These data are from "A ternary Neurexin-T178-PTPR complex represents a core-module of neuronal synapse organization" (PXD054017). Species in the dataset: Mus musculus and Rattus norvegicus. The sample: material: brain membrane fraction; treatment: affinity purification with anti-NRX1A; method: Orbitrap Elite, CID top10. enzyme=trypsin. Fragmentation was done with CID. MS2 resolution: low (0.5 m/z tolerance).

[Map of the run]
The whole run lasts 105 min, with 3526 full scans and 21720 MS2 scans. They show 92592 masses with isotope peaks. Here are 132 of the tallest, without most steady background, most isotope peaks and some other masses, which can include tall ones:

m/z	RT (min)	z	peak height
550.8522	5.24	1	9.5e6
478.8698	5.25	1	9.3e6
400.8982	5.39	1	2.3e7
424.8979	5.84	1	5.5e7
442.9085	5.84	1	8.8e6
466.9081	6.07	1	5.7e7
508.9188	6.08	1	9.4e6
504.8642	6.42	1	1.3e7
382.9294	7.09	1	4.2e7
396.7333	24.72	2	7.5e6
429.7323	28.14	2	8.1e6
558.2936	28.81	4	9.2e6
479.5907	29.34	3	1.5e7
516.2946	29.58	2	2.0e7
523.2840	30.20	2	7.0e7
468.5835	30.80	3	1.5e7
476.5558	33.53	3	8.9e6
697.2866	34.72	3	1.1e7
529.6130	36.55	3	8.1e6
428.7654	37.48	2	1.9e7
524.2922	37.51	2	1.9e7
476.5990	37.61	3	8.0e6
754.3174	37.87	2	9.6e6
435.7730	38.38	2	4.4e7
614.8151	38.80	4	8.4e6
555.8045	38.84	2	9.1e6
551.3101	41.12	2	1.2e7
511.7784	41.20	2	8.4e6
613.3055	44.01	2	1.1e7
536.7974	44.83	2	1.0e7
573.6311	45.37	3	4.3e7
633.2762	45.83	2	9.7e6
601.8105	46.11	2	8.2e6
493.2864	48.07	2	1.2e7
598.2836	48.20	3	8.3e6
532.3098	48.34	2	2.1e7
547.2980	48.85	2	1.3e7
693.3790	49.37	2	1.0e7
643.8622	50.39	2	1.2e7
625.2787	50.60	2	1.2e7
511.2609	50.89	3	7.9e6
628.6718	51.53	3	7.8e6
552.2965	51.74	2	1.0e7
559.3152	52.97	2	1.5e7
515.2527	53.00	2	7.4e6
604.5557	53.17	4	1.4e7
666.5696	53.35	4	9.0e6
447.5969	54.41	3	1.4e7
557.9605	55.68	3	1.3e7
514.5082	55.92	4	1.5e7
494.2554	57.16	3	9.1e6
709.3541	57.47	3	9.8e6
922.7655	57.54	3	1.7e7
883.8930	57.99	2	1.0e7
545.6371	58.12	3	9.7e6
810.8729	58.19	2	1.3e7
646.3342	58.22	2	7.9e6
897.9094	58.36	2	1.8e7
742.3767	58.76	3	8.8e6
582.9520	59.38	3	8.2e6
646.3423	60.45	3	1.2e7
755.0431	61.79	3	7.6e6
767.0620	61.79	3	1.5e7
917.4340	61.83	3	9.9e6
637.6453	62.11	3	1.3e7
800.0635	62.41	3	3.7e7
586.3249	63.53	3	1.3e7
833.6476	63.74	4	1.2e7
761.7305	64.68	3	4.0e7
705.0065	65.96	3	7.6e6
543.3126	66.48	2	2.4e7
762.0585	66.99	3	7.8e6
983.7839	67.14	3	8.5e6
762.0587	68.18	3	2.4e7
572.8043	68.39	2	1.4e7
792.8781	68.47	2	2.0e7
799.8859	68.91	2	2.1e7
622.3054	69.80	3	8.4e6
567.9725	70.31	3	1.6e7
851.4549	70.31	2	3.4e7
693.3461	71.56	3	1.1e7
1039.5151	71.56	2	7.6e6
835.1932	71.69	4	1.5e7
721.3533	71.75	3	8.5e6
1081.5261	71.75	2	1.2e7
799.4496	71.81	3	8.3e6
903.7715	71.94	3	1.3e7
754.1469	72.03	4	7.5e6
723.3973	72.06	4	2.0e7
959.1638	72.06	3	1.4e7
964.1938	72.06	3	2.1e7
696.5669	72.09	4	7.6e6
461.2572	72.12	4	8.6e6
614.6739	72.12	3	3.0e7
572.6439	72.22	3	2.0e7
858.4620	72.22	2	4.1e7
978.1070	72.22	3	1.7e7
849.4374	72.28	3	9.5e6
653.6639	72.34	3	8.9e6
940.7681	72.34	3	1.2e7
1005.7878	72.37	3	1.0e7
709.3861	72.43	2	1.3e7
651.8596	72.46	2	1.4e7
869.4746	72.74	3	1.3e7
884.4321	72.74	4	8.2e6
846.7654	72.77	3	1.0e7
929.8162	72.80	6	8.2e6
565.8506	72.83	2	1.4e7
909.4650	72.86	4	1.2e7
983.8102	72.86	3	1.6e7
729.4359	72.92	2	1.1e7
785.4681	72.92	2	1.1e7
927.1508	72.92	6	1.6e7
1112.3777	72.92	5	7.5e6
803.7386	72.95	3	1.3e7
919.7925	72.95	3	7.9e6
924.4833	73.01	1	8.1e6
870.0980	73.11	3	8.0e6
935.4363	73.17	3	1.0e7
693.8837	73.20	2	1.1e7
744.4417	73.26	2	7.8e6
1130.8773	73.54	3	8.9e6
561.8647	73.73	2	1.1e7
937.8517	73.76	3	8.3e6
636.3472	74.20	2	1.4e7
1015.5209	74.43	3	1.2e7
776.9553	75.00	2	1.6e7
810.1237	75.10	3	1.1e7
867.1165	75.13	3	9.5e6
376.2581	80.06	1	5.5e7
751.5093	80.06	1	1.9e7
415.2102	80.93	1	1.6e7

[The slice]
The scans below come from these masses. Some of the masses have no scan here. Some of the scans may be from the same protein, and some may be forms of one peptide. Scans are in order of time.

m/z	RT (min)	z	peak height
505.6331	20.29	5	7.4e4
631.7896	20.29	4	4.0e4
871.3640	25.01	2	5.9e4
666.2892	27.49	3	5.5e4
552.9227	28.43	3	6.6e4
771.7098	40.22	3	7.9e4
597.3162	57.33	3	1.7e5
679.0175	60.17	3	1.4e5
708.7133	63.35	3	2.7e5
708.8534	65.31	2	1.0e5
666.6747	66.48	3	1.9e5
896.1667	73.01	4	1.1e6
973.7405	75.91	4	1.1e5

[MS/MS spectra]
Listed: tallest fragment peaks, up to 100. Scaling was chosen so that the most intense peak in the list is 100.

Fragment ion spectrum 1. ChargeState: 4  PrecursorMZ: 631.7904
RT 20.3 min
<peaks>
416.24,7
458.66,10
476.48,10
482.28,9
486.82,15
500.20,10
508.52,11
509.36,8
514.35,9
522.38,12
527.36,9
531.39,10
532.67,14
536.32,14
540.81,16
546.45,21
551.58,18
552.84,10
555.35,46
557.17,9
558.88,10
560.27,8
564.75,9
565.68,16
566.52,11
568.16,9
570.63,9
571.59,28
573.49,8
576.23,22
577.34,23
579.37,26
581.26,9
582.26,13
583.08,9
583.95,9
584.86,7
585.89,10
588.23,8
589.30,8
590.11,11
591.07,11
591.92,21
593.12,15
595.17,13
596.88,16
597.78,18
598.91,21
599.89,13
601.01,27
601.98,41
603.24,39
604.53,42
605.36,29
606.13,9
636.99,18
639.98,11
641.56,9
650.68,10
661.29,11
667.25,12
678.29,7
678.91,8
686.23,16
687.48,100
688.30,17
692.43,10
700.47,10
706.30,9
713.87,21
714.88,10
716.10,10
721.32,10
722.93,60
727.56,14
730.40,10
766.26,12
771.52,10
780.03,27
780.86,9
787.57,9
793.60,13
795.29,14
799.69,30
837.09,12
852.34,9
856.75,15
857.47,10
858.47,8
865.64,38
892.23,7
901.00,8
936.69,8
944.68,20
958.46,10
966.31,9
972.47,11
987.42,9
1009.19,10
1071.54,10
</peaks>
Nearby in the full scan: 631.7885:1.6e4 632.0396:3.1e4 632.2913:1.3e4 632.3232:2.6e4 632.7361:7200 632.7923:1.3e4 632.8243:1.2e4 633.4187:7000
Hits: {"KTDYESAGNNATYHGTKGEHTSR": 0.99}
Source protein: Catenin delta-2 (Ctnnd2, O35927)
Labelled peaks: 500.20 [y4], 555.35 [y10^2], 576.23 [b11^2], 636.99 [y11^2], 678.29 [y12-H2O^2], 686.23 [y6], 687.48 [y12^2], 722.93 [y13^2], 780.03 [y14^2], 795.29 [b7], 799.69 [y22^3], 837.09 [y15^2], 852.34 [b8], 865.64 [y16^2], 901.00 [y17^2], 944.68 [y18^2], 966.31 [b9], 972.47 [y9], 1009.19 [y19^2]

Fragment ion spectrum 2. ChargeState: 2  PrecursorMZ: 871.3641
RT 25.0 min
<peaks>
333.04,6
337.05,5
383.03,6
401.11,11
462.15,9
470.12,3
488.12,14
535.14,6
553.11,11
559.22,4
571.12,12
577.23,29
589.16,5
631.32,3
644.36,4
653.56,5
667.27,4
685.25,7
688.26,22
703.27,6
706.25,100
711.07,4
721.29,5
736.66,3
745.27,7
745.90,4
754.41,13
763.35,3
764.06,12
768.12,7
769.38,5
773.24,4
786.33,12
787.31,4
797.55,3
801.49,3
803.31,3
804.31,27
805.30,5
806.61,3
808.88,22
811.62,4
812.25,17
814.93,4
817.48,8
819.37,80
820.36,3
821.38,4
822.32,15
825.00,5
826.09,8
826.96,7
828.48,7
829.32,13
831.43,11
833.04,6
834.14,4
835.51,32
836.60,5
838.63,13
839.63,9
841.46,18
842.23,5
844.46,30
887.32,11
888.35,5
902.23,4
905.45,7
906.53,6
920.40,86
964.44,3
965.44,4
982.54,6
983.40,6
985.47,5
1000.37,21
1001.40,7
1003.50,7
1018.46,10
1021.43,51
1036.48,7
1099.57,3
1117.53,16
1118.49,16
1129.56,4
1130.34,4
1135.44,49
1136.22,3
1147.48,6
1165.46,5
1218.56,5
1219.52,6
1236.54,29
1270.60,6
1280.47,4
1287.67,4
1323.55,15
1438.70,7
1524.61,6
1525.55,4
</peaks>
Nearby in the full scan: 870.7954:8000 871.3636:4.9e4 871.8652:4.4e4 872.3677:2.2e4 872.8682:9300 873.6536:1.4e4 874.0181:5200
Hits: {"ESSDSTNTTIEDEDAK": 0.99}
Source protein: Calcium/calmodulin-dependent protein kinase type II subunit beta (Camk2b, P28652)
Labelled peaks: 333.04 [y3], 401.11 [b4-H2O], 462.15 [y4], 488.12 [b5-H2O], 577.23 [y5], 589.16 [b6-H2O], 688.26 [y6-H2O], 703.27 [b7-H2O], 706.25 [y6], 721.29 [b7], 754.41 [y14-H2O^2], 763.35 [y14^2], 804.31 [b8-H2O], 819.37 [y7], 820.36 [y7 iso1], 822.32 [b8], 920.40 [y8], 1003.50 [y9-H2O], 1018.46 [b10-H2O], 1021.43 [y9], 1036.48 [b10], 1117.53 [y10-H2O], 1118.49 [y10-NH3], 1135.44 [y10], 1147.48 [b11-H2O], 1165.46 [b11], 1218.56 [y11-H2O], 1219.52 [y11-NH3], 1236.54 [y11], 1280.47 [b12], 1323.55 [y12], 1438.70 [y13], 1524.61 [b14]

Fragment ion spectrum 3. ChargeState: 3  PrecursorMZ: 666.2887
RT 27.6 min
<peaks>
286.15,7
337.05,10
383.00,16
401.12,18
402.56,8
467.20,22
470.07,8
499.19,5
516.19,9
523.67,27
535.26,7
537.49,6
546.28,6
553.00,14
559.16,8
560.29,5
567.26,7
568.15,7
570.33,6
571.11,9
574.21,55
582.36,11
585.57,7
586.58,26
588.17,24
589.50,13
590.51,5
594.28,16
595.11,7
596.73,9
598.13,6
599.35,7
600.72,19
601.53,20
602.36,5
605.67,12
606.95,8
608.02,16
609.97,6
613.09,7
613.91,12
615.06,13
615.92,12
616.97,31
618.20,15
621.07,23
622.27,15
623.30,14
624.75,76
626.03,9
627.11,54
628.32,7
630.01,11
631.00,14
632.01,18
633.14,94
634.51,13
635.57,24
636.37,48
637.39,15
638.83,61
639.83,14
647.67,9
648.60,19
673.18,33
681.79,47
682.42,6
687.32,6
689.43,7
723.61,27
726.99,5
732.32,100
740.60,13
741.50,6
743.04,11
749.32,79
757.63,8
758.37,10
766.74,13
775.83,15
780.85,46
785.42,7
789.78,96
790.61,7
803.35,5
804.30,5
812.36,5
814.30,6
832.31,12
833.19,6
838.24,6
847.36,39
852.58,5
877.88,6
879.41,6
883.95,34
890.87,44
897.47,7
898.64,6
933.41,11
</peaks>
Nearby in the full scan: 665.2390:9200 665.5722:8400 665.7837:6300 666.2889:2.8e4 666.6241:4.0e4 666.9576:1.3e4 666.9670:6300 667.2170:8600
Hits: {"ESSDS(fo)TNTTIEDEDAKAR": 0.85}
Source protein: Calcium/calmodulin-dependent protein kinase type II subunit beta (Camk2b, P28652)
Labelled peaks: 401.12 [b4-H2O], 467.20 [b9-H2O^2 or y8^2], 516.19 [b5-H2O], 523.67 [y9^2 or b10-H2O^2], 574.21 [y10^2], 624.75 [y11^2], 681.79 [y12^2], 689.43 [y6], 732.32 [y13^2], 749.32 [b7], 789.78 [y14^2], 804.30 [y7], 832.31 [b8-H2O], 847.36 [y15^2], 890.87 [y16^2], 933.41 [y8]

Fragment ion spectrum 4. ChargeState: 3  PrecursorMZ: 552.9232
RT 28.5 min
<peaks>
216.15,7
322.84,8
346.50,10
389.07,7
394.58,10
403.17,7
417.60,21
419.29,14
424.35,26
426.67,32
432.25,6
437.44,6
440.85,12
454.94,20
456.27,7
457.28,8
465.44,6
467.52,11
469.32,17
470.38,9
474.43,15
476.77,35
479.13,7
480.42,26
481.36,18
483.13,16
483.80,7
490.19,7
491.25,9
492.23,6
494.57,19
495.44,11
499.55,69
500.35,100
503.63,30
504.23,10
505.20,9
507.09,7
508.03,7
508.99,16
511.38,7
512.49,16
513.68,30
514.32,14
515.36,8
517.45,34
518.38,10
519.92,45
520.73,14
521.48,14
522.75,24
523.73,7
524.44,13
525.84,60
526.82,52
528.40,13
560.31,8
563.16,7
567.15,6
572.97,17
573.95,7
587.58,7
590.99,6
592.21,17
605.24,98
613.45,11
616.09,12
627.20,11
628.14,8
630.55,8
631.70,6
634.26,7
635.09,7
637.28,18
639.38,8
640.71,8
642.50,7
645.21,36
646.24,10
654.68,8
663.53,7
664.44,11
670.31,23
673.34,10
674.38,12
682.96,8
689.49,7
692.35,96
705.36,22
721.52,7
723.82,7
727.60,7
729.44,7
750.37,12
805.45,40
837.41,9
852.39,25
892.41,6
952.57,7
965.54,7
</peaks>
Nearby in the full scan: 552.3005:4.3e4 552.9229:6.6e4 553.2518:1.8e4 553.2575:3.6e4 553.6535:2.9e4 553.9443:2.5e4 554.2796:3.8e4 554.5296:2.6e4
Hits: {"SKDTC(cam)IM(ox)ISGESGAGK": 0.99}
Source protein: Unconventional myosin-Id (Myo1d, Q5SYD0)
Labelled peaks: 216.15 [b2], 403.17 [y9^2], 419.29 [y5], 426.67 [b7^2], 432.25 [b4], 474.43 [b8-H2O^2], 476.77 [y10^2], 592.21 [b5], 605.24 [y7], 613.45 [y12^2], 682.96 [b13-H2O^2], 692.35 [y8], 705.36 [b6], 721.52 [y14^2], 805.45 [y9], 852.39 [b7], 952.57 [y10], 965.54 [b8]

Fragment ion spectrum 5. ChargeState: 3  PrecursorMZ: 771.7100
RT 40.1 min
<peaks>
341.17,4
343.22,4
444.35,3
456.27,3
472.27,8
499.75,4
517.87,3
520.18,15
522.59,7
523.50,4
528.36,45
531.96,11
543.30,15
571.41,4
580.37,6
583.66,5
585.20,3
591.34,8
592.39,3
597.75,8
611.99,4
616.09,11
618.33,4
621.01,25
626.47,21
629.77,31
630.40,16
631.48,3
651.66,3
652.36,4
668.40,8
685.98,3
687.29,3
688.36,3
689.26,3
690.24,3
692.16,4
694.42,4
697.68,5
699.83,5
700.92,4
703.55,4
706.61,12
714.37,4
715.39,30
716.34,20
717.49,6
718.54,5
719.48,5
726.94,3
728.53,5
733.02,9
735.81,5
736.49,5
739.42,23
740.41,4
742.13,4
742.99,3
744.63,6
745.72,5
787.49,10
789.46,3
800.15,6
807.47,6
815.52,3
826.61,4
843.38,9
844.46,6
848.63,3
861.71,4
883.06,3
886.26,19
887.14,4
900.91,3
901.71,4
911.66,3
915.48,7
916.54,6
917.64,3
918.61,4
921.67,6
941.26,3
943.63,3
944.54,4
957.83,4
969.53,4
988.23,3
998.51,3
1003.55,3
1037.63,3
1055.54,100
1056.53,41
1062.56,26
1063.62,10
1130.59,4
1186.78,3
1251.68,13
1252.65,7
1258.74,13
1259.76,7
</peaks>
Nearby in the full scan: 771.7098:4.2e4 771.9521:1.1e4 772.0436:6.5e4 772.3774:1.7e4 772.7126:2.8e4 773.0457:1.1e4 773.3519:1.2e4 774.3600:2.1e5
Hits: {"KQSGAAPFGAM(ox)PVPDQPPSASEK": 0.99}
Source protein: Catenin delta-2 (Ctnnd2, O35927)
Labelled peaks: 472.27 [b5], 528.36 [y10^2], 531.96 [b11^2], 543.30 [b6], 618.33 [y6], 621.01 [b13-H2O^2], 626.47 [y12^2], 629.77 [b13^2], 699.83 [y13^2], 715.39 [y7], 787.49 [b8], 843.38 [y8], 886.26 [y17^2], 915.48 [b10], 1055.54 [y10], 1056.53 [y10 iso1], 1062.56 [b11], 1063.62 [b11 iso1], 1251.68 [y12], 1252.65 [y12 iso1], 1258.74 [b13], 1259.76 [b13 iso1]

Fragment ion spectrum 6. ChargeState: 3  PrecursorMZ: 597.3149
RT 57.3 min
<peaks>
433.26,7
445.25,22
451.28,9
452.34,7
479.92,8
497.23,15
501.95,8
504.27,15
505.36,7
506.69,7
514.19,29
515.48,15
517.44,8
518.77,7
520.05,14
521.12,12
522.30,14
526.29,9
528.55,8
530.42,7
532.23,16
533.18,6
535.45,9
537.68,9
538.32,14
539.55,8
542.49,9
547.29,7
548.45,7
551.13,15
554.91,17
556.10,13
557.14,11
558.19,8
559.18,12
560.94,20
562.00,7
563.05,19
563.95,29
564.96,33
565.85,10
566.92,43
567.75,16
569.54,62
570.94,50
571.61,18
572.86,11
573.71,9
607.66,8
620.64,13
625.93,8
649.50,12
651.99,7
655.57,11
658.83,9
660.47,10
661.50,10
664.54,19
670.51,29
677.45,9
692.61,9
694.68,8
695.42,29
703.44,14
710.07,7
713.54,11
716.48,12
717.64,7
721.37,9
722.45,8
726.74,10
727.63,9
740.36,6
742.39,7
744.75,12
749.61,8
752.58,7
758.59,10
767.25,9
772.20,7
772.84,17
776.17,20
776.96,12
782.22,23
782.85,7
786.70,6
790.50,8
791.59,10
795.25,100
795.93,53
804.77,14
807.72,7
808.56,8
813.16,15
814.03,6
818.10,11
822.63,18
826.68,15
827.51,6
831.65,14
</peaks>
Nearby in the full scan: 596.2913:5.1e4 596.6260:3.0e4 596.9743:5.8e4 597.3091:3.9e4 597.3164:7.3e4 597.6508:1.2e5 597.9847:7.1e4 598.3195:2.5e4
Hits: {"AEEAGELSVKLDPYIR": 0.95}
Source protein: Nuclear GTPase SLIP-GC (Nuggc, D3YWJ0)
Labelled peaks: 451.28 [y3], 670.51 [b13^2], 695.42 [y12^2], 795.25 [y14^2], 808.56 [b15^2]

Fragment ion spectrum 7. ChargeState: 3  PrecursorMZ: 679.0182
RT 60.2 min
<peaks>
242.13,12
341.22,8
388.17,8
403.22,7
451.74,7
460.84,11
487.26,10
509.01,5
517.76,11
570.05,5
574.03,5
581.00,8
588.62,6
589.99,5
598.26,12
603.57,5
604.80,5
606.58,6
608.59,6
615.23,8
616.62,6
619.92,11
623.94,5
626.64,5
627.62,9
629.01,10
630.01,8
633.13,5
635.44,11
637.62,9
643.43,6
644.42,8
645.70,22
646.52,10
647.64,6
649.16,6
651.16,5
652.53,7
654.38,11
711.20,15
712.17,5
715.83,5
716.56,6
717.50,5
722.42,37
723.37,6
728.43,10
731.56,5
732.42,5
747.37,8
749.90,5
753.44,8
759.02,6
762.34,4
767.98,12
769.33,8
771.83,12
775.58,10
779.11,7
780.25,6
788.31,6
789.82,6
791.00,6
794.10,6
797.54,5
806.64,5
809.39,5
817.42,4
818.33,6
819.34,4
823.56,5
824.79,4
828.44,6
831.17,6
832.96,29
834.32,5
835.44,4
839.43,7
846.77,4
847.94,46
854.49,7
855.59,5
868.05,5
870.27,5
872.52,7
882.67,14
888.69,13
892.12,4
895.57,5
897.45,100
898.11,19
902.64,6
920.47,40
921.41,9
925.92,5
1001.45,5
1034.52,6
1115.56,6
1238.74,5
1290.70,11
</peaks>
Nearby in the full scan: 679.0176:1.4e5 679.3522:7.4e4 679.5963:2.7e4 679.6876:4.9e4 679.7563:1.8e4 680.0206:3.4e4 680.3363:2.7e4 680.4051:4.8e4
Hits: {"IAGVC(cam)PQANVQFDFLTVR": 0.75}
Source protein: ABC-type organic anion transporter ABCA8B (Abca8b, Q8K440), if the peptide is right
Labelled peaks: 242.13 [b3], 341.22 [b4], 598.26 [b6], 619.92 [y10^2], 635.44 [y5], 732.42 [y6-H2O], 767.98 [y13^2], 847.94 [y14^2], 888.69 [y15-H2O^2], 897.45 [y7], 925.92 [y16^2], 1238.74 [y10]

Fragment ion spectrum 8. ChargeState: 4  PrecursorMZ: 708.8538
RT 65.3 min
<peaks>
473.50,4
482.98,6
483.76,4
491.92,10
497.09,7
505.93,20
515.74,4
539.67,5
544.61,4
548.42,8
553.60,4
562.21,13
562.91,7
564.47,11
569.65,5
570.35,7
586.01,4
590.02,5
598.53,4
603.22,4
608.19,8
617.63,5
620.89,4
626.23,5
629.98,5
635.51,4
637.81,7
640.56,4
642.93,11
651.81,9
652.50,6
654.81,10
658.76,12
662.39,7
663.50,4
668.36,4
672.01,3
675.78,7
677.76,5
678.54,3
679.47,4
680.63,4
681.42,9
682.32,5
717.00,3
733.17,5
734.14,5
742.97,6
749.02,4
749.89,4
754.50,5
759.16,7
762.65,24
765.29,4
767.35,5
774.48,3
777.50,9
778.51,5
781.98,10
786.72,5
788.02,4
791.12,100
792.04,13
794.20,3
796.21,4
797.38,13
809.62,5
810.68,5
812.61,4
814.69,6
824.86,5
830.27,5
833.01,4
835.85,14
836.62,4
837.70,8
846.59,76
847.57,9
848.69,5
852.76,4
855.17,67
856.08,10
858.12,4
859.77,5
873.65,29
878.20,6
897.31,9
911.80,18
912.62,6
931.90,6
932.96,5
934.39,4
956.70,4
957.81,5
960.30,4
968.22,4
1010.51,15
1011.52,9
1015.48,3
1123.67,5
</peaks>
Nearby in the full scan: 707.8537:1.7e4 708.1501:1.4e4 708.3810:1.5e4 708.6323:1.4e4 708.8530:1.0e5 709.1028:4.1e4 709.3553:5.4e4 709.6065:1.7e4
Hits: {"SFHSFYQLLQGGSEQM(ox)LHSLHLQK via the M+1 peak": 0.75}
Source protein: Unconventional myosin-Id (Myo1d, Q5SYD0), if the peptide is right
Labelled peaks: 505.93 [b8^2], 562.21 [b9^2 or y9^2], 608.19 [y16^3], 654.81 [b11^2], 762.65 [y13^2], 791.12 [y14^2], 855.17 [y15^2], 897.31 [b7], 911.80 [y16^2], 1010.51 [b8], 1011.52 [b8 iso1]

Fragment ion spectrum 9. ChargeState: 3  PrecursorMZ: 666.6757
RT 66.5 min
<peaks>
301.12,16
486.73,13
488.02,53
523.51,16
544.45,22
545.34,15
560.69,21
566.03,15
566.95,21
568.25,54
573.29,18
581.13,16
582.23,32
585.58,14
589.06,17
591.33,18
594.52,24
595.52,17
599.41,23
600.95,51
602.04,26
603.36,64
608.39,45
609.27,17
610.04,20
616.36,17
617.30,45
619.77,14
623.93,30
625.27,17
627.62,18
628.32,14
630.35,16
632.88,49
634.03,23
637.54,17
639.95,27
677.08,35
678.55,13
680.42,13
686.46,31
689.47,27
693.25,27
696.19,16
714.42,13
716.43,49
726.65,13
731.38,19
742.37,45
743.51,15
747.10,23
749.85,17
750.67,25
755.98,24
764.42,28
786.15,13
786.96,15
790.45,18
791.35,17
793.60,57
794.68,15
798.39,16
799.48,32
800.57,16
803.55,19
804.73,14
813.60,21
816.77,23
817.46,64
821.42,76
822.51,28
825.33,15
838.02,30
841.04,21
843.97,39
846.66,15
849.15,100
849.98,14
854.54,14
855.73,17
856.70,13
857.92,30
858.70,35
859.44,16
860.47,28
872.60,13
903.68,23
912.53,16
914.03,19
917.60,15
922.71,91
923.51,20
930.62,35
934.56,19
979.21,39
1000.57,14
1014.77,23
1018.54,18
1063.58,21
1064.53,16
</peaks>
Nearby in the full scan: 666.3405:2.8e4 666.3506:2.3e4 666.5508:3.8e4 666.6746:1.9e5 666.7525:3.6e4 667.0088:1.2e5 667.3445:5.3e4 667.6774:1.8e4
Hits: {"HYAGDVVYSAIGFIDKNK via the M+1 peak": 0.95}
Source protein: Unconventional myosin-Id (Myo1d, Q5SYD0)
Labelled peaks: 301.12 [b2], 589.06 [b11^2], 617.30 [y5], 625.27 [b6-H2O], 628.32 [y11^2], 742.37 [b7], 743.51 [b7 iso1], 764.42 [y6], 813.60 [y15^2], 821.42 [y7], 822.51 [y7 iso1], 849.15 [y16^2], 930.62 [y17^2], 934.56 [y8], 1063.58 [b10], 1064.53 [b10 iso1]

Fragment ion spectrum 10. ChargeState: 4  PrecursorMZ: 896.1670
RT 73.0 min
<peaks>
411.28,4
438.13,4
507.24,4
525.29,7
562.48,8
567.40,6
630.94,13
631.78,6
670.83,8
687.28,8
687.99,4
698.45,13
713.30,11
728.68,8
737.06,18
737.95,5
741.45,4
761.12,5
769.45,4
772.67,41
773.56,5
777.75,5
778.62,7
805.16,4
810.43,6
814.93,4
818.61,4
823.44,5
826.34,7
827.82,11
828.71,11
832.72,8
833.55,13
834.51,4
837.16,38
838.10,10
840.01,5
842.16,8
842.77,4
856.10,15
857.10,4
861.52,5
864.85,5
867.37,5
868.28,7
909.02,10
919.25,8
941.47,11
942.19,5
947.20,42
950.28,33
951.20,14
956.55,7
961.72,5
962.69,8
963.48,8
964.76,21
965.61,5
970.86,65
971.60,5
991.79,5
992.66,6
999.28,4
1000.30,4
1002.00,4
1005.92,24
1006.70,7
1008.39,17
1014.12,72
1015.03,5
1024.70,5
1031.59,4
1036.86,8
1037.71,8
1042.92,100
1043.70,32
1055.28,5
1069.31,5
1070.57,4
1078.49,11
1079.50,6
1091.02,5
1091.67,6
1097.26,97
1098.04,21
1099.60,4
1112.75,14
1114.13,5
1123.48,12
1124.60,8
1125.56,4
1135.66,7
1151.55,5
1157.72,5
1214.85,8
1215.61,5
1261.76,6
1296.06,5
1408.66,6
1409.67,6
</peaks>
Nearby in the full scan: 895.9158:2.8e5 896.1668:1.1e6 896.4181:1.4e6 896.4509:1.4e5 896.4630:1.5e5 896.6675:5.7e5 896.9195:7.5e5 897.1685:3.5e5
Hits: {"EYYSEADASHC(cam)IQQILEAVLHC(cam)HQMGVVHR via the M+1 peak": 0.85}
Source protein: Calcium/calmodulin-dependent protein kinase type II subunit beta (Camk2b, P28652) (or a close relative)
Labelled peaks: 411.28 [y3], 438.13 [b3-H2O], 567.40 [y5], 630.94 [y10^2], 687.28 [y11^2], 698.45 [y6], 737.06 [y12^2], 772.67 [y13^2], 826.34 [y7], 837.16 [y14^2], 842.16 [b14^2], 856.10 [y21^3], 947.20 [y24^3], 950.28 [y16^2], 963.48 [y8], 970.86 [y25^3], 1014.12 [y17^2], 1042.92 [y27^3], 1078.49 [y18^2], 1097.26 [y28^3], 1123.48 [y9], 1124.60 [y9 iso1]

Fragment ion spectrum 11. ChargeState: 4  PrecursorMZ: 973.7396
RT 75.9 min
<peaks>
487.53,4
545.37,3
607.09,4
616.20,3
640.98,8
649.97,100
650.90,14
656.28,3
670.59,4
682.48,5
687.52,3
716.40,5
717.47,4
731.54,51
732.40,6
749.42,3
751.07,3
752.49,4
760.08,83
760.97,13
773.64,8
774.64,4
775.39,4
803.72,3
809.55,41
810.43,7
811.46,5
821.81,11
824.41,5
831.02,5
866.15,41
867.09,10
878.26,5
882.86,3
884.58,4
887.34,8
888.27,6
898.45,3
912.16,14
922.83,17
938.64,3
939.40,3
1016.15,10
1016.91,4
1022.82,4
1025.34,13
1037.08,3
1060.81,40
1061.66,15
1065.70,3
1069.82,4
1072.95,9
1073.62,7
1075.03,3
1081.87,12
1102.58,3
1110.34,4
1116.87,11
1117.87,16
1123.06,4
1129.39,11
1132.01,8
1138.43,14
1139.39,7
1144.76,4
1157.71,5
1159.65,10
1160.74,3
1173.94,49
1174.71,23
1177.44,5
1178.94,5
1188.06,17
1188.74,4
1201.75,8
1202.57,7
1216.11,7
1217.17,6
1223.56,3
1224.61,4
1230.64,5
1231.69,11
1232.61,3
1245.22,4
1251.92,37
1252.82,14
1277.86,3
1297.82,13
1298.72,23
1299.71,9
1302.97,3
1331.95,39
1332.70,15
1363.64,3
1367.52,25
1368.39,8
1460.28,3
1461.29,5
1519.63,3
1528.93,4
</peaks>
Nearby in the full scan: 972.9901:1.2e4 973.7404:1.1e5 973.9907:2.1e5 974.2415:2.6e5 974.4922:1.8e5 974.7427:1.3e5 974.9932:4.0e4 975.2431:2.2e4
Hits: {"EAYGKPVDIWAC(cam)GVILYILLVGYPPFWDEDQHK": 0.99}
Source protein: Calcium/calmodulin-dependent protein kinase type II subunit beta (Camk2b, P28652)
Labelled peaks: 649.97 [y10^2], 656.28 [y5], 731.54 [y11^2], 760.08 [y12^2], 809.55 [y13^2], 866.15 [y14^2], 912.16 [y23^3], 1016.15 [b18-H2O^2], 1025.34 [b18^2], 1060.81 [y17^2], 1081.87 [b19^2], 1116.87 [y18^2], 1129.39 [b20-H2O^2], 1138.43 [b20^2], 1159.65 [b10], 1160.74 [b10 iso1], 1173.94 [y19^2], 1188.06 [b21^2], 1230.64 [b11], 1231.69 [y31^3], 1251.92 [y21^2], 1297.82 [b23^2], 1298.72 [y10], 1299.71 [y10 iso1], 1331.95 [y22^2], 1367.52 [y23^2]

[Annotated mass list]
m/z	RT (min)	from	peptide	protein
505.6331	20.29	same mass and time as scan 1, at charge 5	KTDYESAGNNATYHGTKGEHTSR	Ctnnd2
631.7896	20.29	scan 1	KTDYESAGNNATYHGTKGEHTSR	Ctnnd2
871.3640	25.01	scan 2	ESSDSTNTTIEDEDAK	Camk2b
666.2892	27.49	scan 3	ESSDS(fo)TNTTIEDEDAKAR	Camk2b
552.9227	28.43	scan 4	SKDTC(cam)IM(ox)ISGESGAGK	Myo1d
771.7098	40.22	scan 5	KQSGAAPFGAM(ox)PVPDQPPSASEK	Ctnnd2
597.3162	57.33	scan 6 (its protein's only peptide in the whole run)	AEEAGELSVKLDPYIR	Nuggc (rests on one peptide)
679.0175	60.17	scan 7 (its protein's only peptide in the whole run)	IAGVC(cam)PQANVQFDFLTVR (uncertain)	Abca8b, if the peptide is right (rests on one peptide)
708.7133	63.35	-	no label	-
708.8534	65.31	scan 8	SFHSFYQLLQGGSEQM(ox)LHSLHLQK via the M+1 peak (uncertain)	Myo1d, if the peptide is right
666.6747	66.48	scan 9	HYAGDVVYSAIGFIDKNK via the M+1 peak	Myo1d
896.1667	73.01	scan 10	EYYSEADASHC(cam)IQQILEAVLHC(cam)HQMGVVHR via the M+1 peak	Camk2b (or a close relative)
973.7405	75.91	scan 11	EAYGKPVDIWAC(cam)GVILYILLVGYPPFWDEDQHK	Camk2b

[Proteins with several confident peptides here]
- Scans 1 and 5: 2 peptides of Catenin delta-2 (Ctnnd2, O35927). These scans cover residues 5-27 and 1109-1131 of its 1247 residues.
- Scans 2, 3, 10 and 11: 4 peptides of Calcium/calmodulin-dependent protein kinase type II subunit beta (Camk2b, P28652). These scans cover residues 106-135, 189-221 and 393-410 of its 542 residues. 1 of the peptides could also come from a close relative.
- Scans 4 and 9: 2 peptides of Unconventional myosin-Id (Myo1d, Q5SYD0). These scans cover residues 93-108 and 507-524 of its 1006 residues. Scan 8 may belong here too.